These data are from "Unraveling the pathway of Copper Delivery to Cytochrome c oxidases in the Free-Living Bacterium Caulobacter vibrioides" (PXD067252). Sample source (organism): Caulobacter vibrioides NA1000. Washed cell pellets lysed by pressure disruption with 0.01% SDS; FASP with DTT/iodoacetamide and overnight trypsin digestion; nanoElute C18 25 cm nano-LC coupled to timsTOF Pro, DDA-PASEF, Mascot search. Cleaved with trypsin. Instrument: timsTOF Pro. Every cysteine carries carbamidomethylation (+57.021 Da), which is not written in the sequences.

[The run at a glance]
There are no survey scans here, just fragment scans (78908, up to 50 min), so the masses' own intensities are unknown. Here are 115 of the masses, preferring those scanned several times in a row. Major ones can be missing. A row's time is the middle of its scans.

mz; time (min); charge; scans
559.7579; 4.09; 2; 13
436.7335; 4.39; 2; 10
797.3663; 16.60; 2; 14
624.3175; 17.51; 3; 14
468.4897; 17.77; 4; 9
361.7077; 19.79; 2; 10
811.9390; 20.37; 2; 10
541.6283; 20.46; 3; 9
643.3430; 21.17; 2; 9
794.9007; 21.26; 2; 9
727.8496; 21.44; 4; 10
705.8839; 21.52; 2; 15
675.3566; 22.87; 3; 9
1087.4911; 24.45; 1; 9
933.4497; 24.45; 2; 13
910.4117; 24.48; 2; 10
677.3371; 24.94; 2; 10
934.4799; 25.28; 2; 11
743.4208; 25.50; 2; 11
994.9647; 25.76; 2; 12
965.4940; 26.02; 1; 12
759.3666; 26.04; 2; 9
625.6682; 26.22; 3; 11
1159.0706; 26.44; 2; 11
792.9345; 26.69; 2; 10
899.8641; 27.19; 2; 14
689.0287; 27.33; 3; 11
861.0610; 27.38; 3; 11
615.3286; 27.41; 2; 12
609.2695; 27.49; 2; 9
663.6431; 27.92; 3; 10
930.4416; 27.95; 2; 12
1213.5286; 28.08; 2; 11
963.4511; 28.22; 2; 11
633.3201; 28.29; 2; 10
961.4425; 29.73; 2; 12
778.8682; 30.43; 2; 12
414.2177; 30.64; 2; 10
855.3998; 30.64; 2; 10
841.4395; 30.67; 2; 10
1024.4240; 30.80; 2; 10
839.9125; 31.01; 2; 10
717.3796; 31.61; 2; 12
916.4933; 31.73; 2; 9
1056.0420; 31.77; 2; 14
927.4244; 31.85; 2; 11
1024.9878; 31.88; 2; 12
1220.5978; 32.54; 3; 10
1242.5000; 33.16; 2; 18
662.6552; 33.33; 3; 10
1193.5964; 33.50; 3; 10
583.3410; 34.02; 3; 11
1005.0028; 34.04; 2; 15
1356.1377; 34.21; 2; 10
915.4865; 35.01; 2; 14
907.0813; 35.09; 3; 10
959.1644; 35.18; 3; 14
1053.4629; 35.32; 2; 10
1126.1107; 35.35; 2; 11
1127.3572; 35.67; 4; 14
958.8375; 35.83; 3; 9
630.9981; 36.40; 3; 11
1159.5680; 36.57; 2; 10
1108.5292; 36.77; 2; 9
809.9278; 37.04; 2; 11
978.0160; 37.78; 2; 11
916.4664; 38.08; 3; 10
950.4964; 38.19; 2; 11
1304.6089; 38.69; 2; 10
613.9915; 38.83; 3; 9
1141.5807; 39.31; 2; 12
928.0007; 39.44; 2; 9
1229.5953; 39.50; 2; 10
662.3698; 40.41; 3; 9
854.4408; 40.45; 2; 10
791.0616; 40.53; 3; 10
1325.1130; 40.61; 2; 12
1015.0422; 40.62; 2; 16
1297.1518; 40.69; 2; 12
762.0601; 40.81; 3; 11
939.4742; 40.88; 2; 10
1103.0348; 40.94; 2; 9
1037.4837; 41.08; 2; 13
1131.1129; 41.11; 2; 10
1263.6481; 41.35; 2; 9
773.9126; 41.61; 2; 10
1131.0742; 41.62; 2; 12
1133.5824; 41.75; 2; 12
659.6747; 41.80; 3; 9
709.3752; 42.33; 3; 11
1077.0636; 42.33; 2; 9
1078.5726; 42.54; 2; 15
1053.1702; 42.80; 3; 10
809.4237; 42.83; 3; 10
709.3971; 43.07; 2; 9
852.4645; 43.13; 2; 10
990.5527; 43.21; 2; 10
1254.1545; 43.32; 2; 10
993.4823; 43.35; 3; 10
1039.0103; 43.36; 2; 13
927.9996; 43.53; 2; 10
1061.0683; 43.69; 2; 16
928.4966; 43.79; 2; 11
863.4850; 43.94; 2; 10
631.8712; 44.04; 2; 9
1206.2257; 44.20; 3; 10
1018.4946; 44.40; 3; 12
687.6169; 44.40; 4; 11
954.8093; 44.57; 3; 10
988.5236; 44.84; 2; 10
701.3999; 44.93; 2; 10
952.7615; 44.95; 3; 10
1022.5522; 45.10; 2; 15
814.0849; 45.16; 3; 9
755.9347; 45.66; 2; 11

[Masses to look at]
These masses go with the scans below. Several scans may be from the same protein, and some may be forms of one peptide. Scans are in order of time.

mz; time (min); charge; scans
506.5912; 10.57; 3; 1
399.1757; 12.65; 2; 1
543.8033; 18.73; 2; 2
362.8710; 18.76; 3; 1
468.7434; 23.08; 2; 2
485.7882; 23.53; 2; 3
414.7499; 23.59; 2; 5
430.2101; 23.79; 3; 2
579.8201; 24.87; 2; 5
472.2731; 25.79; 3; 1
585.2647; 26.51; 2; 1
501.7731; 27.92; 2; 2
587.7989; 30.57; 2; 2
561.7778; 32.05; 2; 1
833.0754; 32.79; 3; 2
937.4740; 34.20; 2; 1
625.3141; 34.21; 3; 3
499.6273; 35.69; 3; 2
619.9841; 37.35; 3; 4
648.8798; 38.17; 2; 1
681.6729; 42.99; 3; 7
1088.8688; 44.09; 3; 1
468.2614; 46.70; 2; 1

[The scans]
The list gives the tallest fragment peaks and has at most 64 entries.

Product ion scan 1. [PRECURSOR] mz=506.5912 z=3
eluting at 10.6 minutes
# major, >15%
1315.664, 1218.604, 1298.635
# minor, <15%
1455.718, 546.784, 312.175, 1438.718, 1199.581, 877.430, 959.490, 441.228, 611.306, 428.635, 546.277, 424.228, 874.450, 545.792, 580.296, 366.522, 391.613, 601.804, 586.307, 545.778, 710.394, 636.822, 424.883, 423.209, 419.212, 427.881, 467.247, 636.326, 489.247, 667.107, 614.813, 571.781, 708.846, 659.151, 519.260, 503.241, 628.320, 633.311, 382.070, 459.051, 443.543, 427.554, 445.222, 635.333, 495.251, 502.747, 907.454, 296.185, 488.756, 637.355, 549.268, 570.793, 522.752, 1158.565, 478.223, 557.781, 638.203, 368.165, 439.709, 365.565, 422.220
Fragment assignments: 1315.664 = y11 | 1218.604 = y10 | 1298.635 = y11-NH3 | 312.175 = y2 | 877.430 = y7 | 441.228 = y3 | 546.277 = y9²⁺ 13C | 545.778 = y9²⁺ | 423.209 = y3-H2O | 708.846 = y12²⁺
Likeliest peptide: TTPQGRPTTHEHR
Probability: 0.99
From: DUF2490 domain-containing protein (CCNA_01347, A0A0H3C723)

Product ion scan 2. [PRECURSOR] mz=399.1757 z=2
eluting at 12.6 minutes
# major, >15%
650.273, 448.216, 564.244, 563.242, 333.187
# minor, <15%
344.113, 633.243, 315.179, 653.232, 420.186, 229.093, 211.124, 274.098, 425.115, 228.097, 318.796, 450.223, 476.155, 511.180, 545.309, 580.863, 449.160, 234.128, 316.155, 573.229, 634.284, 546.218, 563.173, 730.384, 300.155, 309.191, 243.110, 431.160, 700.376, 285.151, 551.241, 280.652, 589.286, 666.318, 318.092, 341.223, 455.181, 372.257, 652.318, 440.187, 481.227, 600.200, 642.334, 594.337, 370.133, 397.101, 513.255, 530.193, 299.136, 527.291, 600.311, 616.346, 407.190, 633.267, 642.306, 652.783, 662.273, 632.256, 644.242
Fragment assignments: 650.273 = y6 | 448.216 = y4 | 563.242 = y5 | 333.187 = y3 | 633.243 = y6-NH3 | 315.179 = y3-H2O | 546.218 = y5-NH3 | 318.092 = int. SDD | 632.256 = y6-H2O
Likeliest peptide: FSDDASR
Probability: 0.98
From: DUF2490 domain-containing protein (CCNA_01347, A0A0H3C723)

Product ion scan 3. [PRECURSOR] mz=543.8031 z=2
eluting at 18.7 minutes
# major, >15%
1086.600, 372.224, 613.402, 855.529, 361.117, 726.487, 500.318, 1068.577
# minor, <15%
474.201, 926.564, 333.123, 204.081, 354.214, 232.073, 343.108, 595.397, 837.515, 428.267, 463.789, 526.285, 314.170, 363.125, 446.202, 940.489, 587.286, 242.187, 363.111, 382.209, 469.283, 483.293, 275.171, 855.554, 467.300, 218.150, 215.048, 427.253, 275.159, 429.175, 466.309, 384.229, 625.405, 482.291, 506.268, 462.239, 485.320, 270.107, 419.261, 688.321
Fragment assignments: 1086.600 = precursor | 372.224 = y4 | 613.402 = y6 | 855.529 = y8 | 361.117 = b3 | 726.487 = y7 | 500.318 = y5 | 474.201 = b4 | 926.564 = y9 | 333.123 = a3 | 204.081 = a2 | 354.214 = y4-H2O | 232.073 = b2 | 343.108 = b3-H2O | 837.515 = y8-H2O | 428.267 = y8²⁺ | 463.789 = y9²⁺ | 314.170 = int. AEI | 940.489 = b9 | 587.286 = b5 | 242.187 = int. LK | 483.293 = y5-NH3 | 275.171 = y3 | 218.150 = y2 | 427.253 = int. AEIL | 462.239 = b9-NH3²⁺ | 419.261 = y8-H2O²⁺
Likeliest peptide: CAEILKPGAK
Probability: 0.99
From: Succinate dehydrogenase flavoprotein subunit (CCNA_03642, A0A0H3CCQ9)

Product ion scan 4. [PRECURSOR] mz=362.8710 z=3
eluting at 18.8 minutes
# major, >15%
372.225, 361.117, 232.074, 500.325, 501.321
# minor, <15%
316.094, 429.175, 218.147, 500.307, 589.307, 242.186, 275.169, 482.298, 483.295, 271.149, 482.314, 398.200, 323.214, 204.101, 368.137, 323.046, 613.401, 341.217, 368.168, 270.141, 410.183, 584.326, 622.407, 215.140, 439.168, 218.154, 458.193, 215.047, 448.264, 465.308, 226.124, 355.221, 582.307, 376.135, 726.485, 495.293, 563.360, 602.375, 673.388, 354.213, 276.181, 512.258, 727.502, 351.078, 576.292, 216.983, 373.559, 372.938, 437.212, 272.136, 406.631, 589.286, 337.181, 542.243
The same neutral mass as scan 3, at another charge and at about the same time. Recurring here: scan 3's b2, b3, y2, y3, y4, y5, y6 and y7.
Fragment assignments: 372.225 = y4 | 361.117 = b3 | 232.074 = b2 | 500.325 = y5 | 218.147 = y2 | 242.186 = int. LK | 275.169 = y3 | 483.295 = y5-NH3 | 398.200 = b7-NH3²⁺ | 613.401 = y6 | 726.485 = y7 | 354.213 = y4-H2O
Likeliest peptide: CAEILKPGAK
Probability: 0.99
From: Succinate dehydrogenase flavoprotein subunit (CCNA_03642, A0A0H3CCQ9)

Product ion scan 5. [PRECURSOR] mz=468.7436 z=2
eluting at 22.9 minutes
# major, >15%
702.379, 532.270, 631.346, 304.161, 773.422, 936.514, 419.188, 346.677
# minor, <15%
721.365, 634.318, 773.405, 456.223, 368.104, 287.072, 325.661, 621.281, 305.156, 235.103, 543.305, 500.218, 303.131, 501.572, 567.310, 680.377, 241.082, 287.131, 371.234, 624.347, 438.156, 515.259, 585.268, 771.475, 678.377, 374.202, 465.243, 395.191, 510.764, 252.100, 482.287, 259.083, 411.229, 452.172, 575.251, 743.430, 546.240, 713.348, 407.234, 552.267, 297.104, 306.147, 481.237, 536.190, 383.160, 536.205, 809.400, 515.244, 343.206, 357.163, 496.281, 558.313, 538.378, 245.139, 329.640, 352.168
Fragment assignments: 702.379 = y6 | 532.270 = y4 | 631.346 = y5 | 304.161 = y2 | 773.422 = y7 | 419.188 = y3 | 287.131 = y2-NH3 | 306.147 = b3 | 515.244 = y4-NH3
Likeliest peptide: YAAVIDER
Probability: 0.99
From: AsnC-family transcriptional regulator (CCNA_03688, A0A0H3CFN2)

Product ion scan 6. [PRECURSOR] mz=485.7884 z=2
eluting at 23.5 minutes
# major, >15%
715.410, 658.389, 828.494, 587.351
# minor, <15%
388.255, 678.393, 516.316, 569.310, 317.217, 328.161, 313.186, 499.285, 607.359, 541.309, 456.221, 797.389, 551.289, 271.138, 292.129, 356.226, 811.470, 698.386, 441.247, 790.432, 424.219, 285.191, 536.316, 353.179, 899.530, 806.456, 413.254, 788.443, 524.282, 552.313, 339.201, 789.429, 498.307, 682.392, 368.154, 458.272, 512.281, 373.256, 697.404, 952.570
Fragment assignments: 715.410 = y8 | 658.389 = y7 | 828.494 = y9 | 587.351 = y6 | 388.255 = y4 | 516.316 = y5 | 317.217 = y3 | 328.161 = int. GAAQ | 313.186 = b4 | 499.285 = y5-NH3 | 271.138 = int. AAQ | 811.470 = y9-NH3 | 698.386 = y8-NH3 | 285.191 = a4 | 899.530 = y10 | 806.456 = b10-H2O
Likeliest peptide: AALGAAQAGLK
Probability: 0.99
From: Succinate dehydrogenase flavoprotein subunit (CCNA_03642, A0A0H3CCQ9)
Likely interfering peptide: YQAAYVVR, 2+, precursor 485.26. Ions: 292.129 = b2 | 373.256 = y3 | 536.316 = y4 | 607.359 = y5 | 678.393 = y6

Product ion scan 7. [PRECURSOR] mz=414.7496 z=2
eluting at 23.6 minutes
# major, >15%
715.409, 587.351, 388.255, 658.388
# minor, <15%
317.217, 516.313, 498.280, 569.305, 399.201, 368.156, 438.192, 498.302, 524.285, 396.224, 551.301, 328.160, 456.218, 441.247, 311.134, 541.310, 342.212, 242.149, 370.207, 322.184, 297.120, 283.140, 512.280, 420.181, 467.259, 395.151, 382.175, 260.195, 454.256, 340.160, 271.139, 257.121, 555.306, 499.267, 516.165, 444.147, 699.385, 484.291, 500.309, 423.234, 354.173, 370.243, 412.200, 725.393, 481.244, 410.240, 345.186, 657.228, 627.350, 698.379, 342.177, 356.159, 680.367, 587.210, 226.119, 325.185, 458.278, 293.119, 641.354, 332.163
Relative to scan 6, the neutral mass is about 142.08 Da lighter. The peaks in common include that scan's y3, y4, y5, y6, y7 and y8.
Fragment assignments: 715.409 = y8 | 587.351 = y6 | 388.255 = y4 | 658.388 = y7 | 317.217 = y3 | 516.313 = y5 | 569.305 = b7 | 328.160 = int. GAAQ | 441.247 = b5 | 541.310 = a7 | 242.149 = b3 | 370.207 = int. QAGL | 512.280 = b6 | 260.195 = y2 | 271.139 = int. AAQ | 484.291 = a6 | 423.234 = b5-H2O | 370.243 = y4-H2O | 698.379 = y8-NH3 | 342.177 = int. AAQA
Likeliest peptide: LGAAQAGLK
Probability: 0.99
From: Succinate dehydrogenase flavoprotein subunit (CCNA_03642, A0A0H3CCQ9)

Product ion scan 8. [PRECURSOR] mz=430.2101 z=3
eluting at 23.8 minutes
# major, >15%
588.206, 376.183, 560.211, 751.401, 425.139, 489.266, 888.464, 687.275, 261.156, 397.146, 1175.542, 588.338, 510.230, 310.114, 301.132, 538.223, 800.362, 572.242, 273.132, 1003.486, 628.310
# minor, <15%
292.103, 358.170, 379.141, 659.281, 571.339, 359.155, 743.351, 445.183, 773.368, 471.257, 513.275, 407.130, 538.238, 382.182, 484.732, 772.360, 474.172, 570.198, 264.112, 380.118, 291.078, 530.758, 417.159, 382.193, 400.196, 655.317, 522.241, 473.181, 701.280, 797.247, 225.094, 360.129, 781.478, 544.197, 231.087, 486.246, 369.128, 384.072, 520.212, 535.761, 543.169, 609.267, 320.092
Fragment assignments: 489.266 = y4 | 800.362 = b7 | 1003.486 = y9 | 628.310 = b5 | 743.351 = b6 | 400.196 = y7-H2O²⁺
Likeliest peptide: WVEGRDGAGWR
Probability: 0.85
From: DUF2490 domain-containing protein (CCNA_01347, A0A0H3C723)

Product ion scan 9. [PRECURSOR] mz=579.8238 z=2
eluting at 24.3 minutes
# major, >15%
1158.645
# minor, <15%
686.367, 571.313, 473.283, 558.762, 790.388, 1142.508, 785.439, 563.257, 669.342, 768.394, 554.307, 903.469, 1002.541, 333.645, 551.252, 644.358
Fragment assignments: 1158.645 = precursor | 686.367 = b6 | 571.313 = precursor-NH3²⁺ | 473.283 = y4 | 790.388 = y7 | 785.439 = b7 | 669.342 = b6-NH3 | 554.307 = b5-NH3 | 903.469 = y8 | 1002.541 = y9
Likeliest peptide: RVLAMDVQAR
Probability: 0.99
From: DUF2490 domain-containing protein (CCNA_01347, A0A0H3C723)

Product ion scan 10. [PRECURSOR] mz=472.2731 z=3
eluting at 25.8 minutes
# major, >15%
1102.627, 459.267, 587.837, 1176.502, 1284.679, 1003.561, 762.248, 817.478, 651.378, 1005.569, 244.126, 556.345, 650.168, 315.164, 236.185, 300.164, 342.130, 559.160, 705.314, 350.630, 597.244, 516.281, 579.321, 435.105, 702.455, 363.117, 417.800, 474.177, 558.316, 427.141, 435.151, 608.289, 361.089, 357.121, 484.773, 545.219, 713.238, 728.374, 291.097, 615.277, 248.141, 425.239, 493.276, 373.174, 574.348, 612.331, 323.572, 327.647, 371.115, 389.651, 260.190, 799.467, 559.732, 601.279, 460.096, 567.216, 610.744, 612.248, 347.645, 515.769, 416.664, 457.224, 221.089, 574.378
Fragment assignments: 1102.627 = y9 | 1284.679 = y11-NH3 | 1003.561 = y8 | 817.478 = y7 | 556.345 = y5-H2O | 702.455 = y6 | 493.276 = y8-H2O²⁺ | 574.348 = y5 | 799.467 = y7-H2O
Likeliest peptide: LQAVWDKKADLK
Probability: 0.90
From: Succinate dehydrogenase flavoprotein subunit (CCNA_03642, A0A0H3CCQ9)

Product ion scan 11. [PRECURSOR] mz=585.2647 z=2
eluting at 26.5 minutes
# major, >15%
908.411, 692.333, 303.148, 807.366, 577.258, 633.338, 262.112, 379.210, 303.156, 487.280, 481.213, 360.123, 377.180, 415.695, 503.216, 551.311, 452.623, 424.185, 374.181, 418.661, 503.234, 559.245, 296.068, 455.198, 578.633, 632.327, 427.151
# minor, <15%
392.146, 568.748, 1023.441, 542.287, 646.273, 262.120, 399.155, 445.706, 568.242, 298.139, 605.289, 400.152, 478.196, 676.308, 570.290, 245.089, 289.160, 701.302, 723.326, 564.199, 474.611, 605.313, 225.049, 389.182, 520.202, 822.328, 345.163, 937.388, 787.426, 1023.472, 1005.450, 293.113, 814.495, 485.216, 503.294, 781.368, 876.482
Fragment assignments: no assignments
Likeliest peptide: unknown

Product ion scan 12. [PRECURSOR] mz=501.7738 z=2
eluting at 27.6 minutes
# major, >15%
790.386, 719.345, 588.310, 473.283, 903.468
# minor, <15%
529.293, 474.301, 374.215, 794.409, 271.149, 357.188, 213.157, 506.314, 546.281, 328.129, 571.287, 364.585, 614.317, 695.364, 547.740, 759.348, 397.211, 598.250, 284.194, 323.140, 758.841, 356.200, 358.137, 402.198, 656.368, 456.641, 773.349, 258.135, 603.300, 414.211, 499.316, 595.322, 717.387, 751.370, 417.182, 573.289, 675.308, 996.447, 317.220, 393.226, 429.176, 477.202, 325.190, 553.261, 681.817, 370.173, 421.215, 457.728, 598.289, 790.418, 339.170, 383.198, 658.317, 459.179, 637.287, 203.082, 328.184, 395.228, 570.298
Against scan 9, this peptide measures about 156.10 Da lighter. The peaks in common include that scan's y4, y7 and y8.
Fragment assignments: 790.386 = y7 | 719.345 = y6 | 588.310 = y5 | 473.283 = y4 | 903.468 = y8 | 374.215 = y3 | 357.188 = y3-NH3 | 213.157 = b2 | 571.287 = y5-NH3 | 284.194 = b3 | 356.200 = y3-H2O | 773.349 = y7-NH3 | 417.182 = int. AMDV | 570.298 = y5-H2O
Likeliest peptide: VLAMDVQAR
Probability: 0.99
From: DUF2490 domain-containing protein (CCNA_01347, A0A0H3C723)

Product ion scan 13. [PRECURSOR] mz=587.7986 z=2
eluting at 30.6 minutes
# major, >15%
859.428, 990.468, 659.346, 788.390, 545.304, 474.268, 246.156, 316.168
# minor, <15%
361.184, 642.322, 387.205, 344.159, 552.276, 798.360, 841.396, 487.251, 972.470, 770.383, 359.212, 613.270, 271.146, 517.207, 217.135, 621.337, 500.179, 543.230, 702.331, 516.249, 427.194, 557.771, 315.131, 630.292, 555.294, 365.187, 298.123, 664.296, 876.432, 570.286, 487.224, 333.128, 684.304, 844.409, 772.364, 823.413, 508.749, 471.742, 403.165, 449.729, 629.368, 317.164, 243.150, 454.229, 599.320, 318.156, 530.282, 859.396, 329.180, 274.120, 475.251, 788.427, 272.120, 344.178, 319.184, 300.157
Fragment assignments: 859.428 = y8 | 990.468 = y9 | 659.346 = y6 | 788.390 = y7 | 545.304 = y5 | 474.268 = y4 | 246.156 = y2 | 316.168 = b3 | 361.184 = y3 | 642.322 = y6-NH3 | 387.205 = b4 | 344.159 = y3-NH3 | 552.276 = y10²⁺ | 770.383 = y7-H2O | 359.212 = a4 | 613.270 = b6-NH3 | 516.249 = b5 | 315.131 = int. AEN | 630.292 = b6 | 487.224 = y9-NH3²⁺ | 684.304 = b7-NH3 | 300.157 = int. ALD
Likeliest peptide: ALMAENALDAR
Probability: 0.99
From: Outer membrane protein (CCNA_01956, A0A0H3C8M2)

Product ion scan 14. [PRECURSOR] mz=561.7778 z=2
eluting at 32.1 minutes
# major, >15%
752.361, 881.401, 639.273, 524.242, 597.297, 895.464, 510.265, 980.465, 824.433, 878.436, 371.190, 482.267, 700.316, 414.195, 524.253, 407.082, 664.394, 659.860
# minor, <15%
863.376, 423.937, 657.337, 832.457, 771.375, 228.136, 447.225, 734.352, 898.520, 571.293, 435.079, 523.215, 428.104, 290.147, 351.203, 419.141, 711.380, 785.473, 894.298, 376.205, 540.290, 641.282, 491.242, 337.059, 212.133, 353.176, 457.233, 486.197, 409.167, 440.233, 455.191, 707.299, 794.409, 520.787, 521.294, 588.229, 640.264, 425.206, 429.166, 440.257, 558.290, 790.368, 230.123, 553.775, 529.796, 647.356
Fragment assignments: 752.361 = y6 | 881.401 = y7 | 639.273 = y5 | 524.242 = y4 | 980.465 = y8 | 371.190 = b4 | 863.376 = y7-H2O | 734.352 = y6-H2O | 290.147 = y2 | 353.176 = b4-H2O | 457.233 = int. VELD
Likeliest peptide: AAVELDSFDR
Probability: 0.99
From: AsnC-family transcriptional regulator (CCNA_03688, A0A0H3CFN2)
Likely interfering peptide: DLANLSATYR, 2+, precursor 562.29. Ions: 414.195 = b4 | 510.265 = y4 | 597.297 = y5 | 895.464 = y8

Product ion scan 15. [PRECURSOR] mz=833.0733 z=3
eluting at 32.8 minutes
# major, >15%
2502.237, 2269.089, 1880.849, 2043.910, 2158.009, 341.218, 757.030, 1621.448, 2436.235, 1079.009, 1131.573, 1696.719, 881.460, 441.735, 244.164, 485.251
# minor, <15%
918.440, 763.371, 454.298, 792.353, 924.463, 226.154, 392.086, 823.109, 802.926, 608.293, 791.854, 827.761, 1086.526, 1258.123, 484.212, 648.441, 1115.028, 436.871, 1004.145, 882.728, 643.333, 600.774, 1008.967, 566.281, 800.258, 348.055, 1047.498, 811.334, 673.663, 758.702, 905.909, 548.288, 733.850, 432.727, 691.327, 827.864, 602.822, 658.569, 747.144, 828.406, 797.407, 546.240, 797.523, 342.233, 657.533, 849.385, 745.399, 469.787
Fragment assignments: 2269.089 = y19 | 1880.849 = b16 | 2043.910 = b17 | 341.218 = y3 | 1079.009 = b18²⁺ | 1131.573 = b9 | 1696.719 = b14 | 881.460 = b7 | 244.164 = y2 | 918.440 = y16-NH3²⁺ | 454.298 = y4 | 226.154 = y2-H2O | 608.293 = b10-NH3²⁺ | 566.281 = b9²⁺ | 548.288 = b4 | 733.850 = b12²⁺ | 432.727 = b7-NH3²⁺
Likeliest peptide: IDYRPVHSYTM[+15.9949]SDDIAYIPPK
Probability: 0.99
From: Succinate dehydrogenase flavoprotein subunit (CCNA_03642, A0A0H3CCQ9)

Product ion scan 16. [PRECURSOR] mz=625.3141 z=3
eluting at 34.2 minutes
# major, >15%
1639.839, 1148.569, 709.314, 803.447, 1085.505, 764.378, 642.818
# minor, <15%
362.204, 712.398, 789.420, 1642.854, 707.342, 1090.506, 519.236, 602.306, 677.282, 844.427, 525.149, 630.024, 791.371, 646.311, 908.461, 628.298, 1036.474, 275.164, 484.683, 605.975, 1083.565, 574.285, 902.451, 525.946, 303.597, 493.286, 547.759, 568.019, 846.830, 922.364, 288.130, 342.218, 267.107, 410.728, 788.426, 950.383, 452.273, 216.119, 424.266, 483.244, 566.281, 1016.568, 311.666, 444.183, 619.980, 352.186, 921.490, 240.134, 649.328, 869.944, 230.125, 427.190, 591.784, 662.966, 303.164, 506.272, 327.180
Fragment assignments: 1639.839 = y14 | 709.314 = y6 | 642.818 = y11²⁺ | 362.204 = y3 | 707.342 = y12²⁺ | 791.371 = b14-H2O²⁺ | 1083.565 = y10-CH4SO | 574.285 = y10²⁺
Likeliest peptide: AYLLEHPEVLM[+15.9949]EASQK
Probability: 0.90
From: Outer membrane protein (CCNA_01956, A0A0H3C8M2)

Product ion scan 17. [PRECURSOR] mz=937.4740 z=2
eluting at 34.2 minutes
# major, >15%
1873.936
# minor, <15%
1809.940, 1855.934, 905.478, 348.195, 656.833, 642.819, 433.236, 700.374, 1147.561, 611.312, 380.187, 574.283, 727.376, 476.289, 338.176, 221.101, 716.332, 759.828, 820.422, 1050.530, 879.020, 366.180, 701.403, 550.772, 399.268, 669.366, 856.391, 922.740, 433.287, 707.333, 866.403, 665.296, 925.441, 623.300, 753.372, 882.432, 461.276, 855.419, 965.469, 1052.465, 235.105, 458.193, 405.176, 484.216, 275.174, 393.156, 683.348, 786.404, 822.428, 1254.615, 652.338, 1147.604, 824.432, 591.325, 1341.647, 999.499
The same neutral mass as scan 16, in a different charge state and at about the same time. The peaks in common include scan 16's y10²⁺, y11²⁺ and y12²⁺.
Fragment assignments: 1873.936 = precursor | 348.195 = b3 | 656.833 = b11²⁺ | 642.819 = y11²⁺ | 433.236 = y4 | 1147.561 = y10 | 574.283 = y10²⁺ | 727.376 = b6 | 820.422 = y14²⁺ | 1050.530 = y9 | 707.333 = y12²⁺ | 461.276 = b4 | 855.419 = b15-H2O²⁺ | 235.105 = b2 | 275.174 = y2 | 1147.604 = b10-H2O | 824.432 = b7
Likeliest peptide: AYLLEHPEVLM[+15.9949]EASQK
Probability: 0.99
From: Outer membrane protein (CCNA_01956, A0A0H3C8M2)

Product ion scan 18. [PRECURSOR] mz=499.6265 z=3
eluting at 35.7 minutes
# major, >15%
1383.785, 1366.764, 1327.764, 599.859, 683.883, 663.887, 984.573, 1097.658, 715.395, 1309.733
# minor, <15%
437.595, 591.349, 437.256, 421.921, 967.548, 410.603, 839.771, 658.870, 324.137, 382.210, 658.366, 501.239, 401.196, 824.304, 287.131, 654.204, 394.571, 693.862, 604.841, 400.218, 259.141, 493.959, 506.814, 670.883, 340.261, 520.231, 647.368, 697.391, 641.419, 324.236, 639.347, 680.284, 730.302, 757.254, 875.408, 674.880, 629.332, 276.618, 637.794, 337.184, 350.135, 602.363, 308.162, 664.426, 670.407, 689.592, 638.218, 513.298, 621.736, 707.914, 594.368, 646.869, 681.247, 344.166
Fragment assignments: 1383.785 = y12 | 1366.764 = y12-NH3 | 599.859 = y10²⁺ | 683.883 = y12-NH3²⁺ | 663.887 = y11²⁺ | 984.573 = y8 | 1097.658 = y9 | 715.395 = y6 | 1309.733 = y11-NH3 | 591.349 = y10-NH3²⁺ | 967.548 = y8-NH3 | 382.210 = b4-H2O | 401.196 = y3-NH3 | 400.218 = b4 | 493.959 = precursor-NH3³⁺ | 513.298 = b5 | 344.166 = y2-NH3
Likeliest peptide: LGQTIIRPSIGWR
Probability: 0.99
From: DUF2490 domain-containing protein (CCNA_01347, A0A0H3C723)

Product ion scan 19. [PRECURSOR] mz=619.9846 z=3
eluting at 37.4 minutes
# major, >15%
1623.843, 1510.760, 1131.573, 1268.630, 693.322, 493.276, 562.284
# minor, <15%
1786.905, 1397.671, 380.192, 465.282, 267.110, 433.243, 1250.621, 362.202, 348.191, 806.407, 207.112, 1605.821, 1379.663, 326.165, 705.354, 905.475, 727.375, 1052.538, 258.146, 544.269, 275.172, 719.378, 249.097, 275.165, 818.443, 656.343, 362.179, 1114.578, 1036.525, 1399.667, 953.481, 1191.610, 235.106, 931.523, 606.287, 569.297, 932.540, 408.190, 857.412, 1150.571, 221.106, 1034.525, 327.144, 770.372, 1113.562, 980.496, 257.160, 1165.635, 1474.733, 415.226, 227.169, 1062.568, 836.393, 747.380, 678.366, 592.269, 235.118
Against scan 16, the neutral mass is about 15.99 Da lighter. The peaks in common include scan 16's y3. Shifted by that mass: scan 16's y6 to 693.322, y14 to 1623.843.
Fragment assignments: 1623.843 = y14 | 1510.760 = y13 | 1131.573 = y10 | 1268.630 = y11 | 693.322 = y6 | 493.276 = int. LLEH | 562.284 = y5 | 1786.905 = y15 | 1397.671 = y12 | 380.192 = int. LEH | 267.110 = int. EH | 433.243 = y4 | 1250.621 = y11-H2O | 362.202 = y3 | 348.191 = b3 | 806.407 = y7 | 207.112 = a2 | 1605.821 = y14-H2O | 1379.663 = y12-H2O | 905.475 = y8 | 727.375 = b6 | 1052.538 = b9 | 258.146 = y2-NH3 | 544.269 = y5-H2O | 275.172 = y2 | 249.097 = int. EH-H2O | 953.481 = b8 | 235.106 = b2 | 1034.525 = y9 | 1113.562 = y10-H2O | 257.160 = y2-H2O | 1165.635 = b10 | 415.226 = y4-H2O | 747.380 = y13-NH3²⁺ | 235.118 = int. HP
Likeliest peptide: AYLLEHPEVLMEASQK
Probability: 0.99
From: Outer membrane protein (CCNA_01956, A0A0H3C8M2)

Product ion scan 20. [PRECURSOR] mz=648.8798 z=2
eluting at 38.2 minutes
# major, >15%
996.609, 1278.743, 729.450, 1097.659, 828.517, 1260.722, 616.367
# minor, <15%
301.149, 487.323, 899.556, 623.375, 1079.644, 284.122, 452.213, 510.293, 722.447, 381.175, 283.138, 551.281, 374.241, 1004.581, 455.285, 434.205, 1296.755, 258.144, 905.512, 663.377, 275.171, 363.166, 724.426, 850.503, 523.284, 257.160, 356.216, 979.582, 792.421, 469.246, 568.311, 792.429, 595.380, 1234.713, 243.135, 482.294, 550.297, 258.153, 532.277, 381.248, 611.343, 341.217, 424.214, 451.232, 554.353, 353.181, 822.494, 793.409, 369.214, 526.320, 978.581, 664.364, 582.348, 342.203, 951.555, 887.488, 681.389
Fragment assignments: 996.609 = y9 | 729.450 = y6 | 1097.659 = y10 | 828.517 = y7 | 616.367 = y5 | 301.149 = b3 | 487.323 = y4 | 899.556 = y8 | 623.375 = int. PAVLEL | 1079.644 = y10-H2O | 284.122 = b3-NH3 | 452.213 = b5-NH3 | 510.293 = int. PAVLE | 381.175 = b4-NH3 | 283.138 = b3-H2O | 551.281 = b6-NH3 | 374.241 = y3 | 1004.581 = b10-H2O | 455.285 = int. VLEL | 1296.755 = precursor | 258.144 = y2-NH3 | 905.512 = b9-H2O | 663.377 = b7-H2O | 275.171 = y2 | 257.160 = y2-H2O | 356.216 = int. LEL | 979.582 = y9-NH3 | 792.421 = b8-H2O | 469.246 = b5 | 568.311 = b6 | 243.135 = int. LE | 550.297 = b6-H2O | 381.248 = int. PAVL | 341.217 = int. LVQ | 451.232 = b5-H2O | 793.409 = b8-NH3 | 369.214 = int. TPAV | 664.364 = b7-NH3 | 342.203 = int. VLE | 681.389 = b7
Likeliest peptide: QATPAVLELVQK
Probability: 0.99
From: Outer membrane protein (CCNA_01956, A0A0H3C8M2)

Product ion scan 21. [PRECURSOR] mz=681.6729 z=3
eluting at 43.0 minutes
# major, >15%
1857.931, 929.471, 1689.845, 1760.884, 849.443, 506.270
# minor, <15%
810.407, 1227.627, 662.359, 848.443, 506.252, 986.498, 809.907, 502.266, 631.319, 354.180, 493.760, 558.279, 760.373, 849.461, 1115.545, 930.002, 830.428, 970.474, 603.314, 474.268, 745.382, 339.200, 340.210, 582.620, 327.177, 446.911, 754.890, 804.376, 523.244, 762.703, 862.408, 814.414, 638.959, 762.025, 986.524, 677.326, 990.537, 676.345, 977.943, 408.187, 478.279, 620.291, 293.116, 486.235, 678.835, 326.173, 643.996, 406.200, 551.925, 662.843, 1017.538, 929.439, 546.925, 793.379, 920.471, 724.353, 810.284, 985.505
Fragment assignments: 1857.931 = y16 | 929.471 = b9 | 1689.845 = y14 | 1760.884 = y15 | 506.270 = y4 | 810.407 = y13²⁺ 13C | 1227.627 = y10 | 662.359 = y6 | 848.443 = y7 | 809.907 = y13²⁺ | 502.266 = int. PAAVY | 354.180 = b4 | 760.373 = y12²⁺ | 830.428 = y7-H2O | 408.187 = b5-NH3 | 293.116 = int. YE | 678.835 = y11²⁺ | 406.200 = int. YEL | 920.471 = y16-H2O²⁺ | 985.505 = y8
Likeliest peptide: NAPAAVYELEHWGVPFSR
Probability: 0.99
From: Succinate dehydrogenase flavoprotein subunit (CCNA_03642, A0A0H3CCQ9)

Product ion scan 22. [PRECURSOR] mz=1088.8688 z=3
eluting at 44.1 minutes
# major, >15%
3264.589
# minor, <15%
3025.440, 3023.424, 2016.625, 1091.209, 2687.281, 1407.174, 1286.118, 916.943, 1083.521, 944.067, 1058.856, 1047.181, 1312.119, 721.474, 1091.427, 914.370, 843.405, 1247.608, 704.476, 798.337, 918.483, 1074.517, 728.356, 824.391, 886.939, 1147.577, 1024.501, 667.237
Fragment assignments: 3264.589 = precursor | 3023.424 = y27 | 1407.174 = y25²⁺ | 824.391 = b8-H2O | 886.939 = y17²⁺ | 1147.577 = y21²⁺ | 1024.501 = y19²⁺
Likeliest peptide: AGLPLQDM[+15.9949]EFVQFHPTGIYGAGCLITEGAR
Probability: 0.60
From: Succinate dehydrogenase flavoprotein subunit (CCNA_03642, A0A0H3CCQ9), if the peptide is right

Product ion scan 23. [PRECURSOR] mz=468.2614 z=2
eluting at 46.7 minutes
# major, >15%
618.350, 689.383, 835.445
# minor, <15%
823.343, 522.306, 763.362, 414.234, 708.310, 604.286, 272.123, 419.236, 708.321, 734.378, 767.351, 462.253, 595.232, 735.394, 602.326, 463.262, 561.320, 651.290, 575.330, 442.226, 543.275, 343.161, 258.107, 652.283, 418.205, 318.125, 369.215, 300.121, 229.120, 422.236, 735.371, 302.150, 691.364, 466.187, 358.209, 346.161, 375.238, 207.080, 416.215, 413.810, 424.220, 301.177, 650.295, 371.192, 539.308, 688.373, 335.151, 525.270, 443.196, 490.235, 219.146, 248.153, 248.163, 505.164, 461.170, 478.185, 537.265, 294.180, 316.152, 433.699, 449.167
Fragment assignments: 618.350 = y6 | 689.383 = y7 | 272.123 = int. GVD | 462.253 = y4 | 561.320 = y5 | 343.161 = int. AGVD | 371.192 = int. GVDV | 688.373 = b7 | 219.146 = a2 | 248.163 = y2 | 316.152 = int. DVT
Likeliest peptide: VFAGVDVTK
Probability: 0.99
From: Succinate dehydrogenase flavoprotein subunit (CCNA_03642, A0A0H3CCQ9)

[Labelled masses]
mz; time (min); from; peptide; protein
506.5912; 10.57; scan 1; TTPQGRPTTHEHR; DUF2490 domain-containing protein (A0A0H3C723)
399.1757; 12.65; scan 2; FSDDASR; DUF2490 domain-containing protein (A0A0H3C723)
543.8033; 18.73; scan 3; CAEILKPGAK; Succinate dehydrogenase flavoprotein subunit (A0A0H3CCQ9)
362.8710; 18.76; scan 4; CAEILKPGAK; Succinate dehydrogenase flavoprotein subunit (A0A0H3CCQ9)
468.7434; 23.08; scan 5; YAAVIDER; AsnC-family transcriptional regulator (A0A0H3CFN2)
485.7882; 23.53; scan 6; AALGAAQAGLK; Succinate dehydrogenase flavoprotein subunit (A0A0H3CCQ9)
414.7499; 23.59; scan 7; LGAAQAGLK; Succinate dehydrogenase flavoprotein subunit (A0A0H3CCQ9)
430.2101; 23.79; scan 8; WVEGRDGAGWR; DUF2490 domain-containing protein (A0A0H3C723)
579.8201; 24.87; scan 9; RVLAMDVQAR; DUF2490 domain-containing protein (A0A0H3C723)
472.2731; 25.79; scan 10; LQAVWDKKADLK; Succinate dehydrogenase flavoprotein subunit (A0A0H3CCQ9)
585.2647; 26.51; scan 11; unknown; -
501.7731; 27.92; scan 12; VLAMDVQAR; DUF2490 domain-containing protein (A0A0H3C723)
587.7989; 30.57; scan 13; ALMAENALDAR; Outer membrane protein (A0A0H3C8M2)
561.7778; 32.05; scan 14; AAVELDSFDR; AsnC-family transcriptional regulator (A0A0H3CFN2)
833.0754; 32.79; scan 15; IDYRPVHSYTM[+15.9949]SDDIAYIPPK; Succinate dehydrogenase flavoprotein subunit (A0A0H3CCQ9)
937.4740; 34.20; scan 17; AYLLEHPEVLM[+15.9949]EASQK; Outer membrane protein (A0A0H3C8M2)
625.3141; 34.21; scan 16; AYLLEHPEVLM[+15.9949]EASQK; Outer membrane protein (A0A0H3C8M2)
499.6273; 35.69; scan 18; LGQTIIRPSIGWR; DUF2490 domain-containing protein (A0A0H3C723)
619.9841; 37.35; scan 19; AYLLEHPEVLMEASQK; Outer membrane protein (A0A0H3C8M2)
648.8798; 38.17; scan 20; QATPAVLELVQK; Outer membrane protein (A0A0H3C8M2)
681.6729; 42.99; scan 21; NAPAAVYELEHWGVPFSR; Succinate dehydrogenase flavoprotein subunit (A0A0H3CCQ9)
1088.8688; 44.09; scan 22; AGLPLQDM[+15.9949]EFVQFHPTGIYGAGCLITEGAR (uncertain); Succinate dehydrogenase flavoprotein subunit (A0A0H3CCQ9), if the peptide is right
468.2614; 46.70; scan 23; VFAGVDVTK; Succinate dehydrogenase flavoprotein subunit (A0A0H3CCQ9)

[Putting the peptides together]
- Scans 1, 2, 8, 9, 12 and 18: 6 peptides of DUF2490 domain-containing protein (CCNA_01347, A0A0H3C723). These scans cover residues 60-89, 105-117 and 145-155 of its 241 residues.
- Scans 3, 4, 6, 7, 10, 15, 21 and 23: 7 peptides of Succinate dehydrogenase flavoprotein subunit (CCNA_03642, A0A0H3CCQ9). These scans cover residues 25-35, 94-111, 337-345, 420-429, 488-499 and 571-591 of its 595 residues. Scan 22 may belong here too.
- Scans 5 and 14: 2 peptides of AsnC-family transcriptional regulator (CCNA_03688, A0A0H3CFN2). These scans cover residues 4-13 and 57-64 of its 157 residues.
- Scans 13, 16, 17, 19 and 20: 3 peptides of Outer membrane protein (CCNA_01956, A0A0H3C8M2). These scans cover residues 39-54, 108-119 and 159-169 of its 246 residues.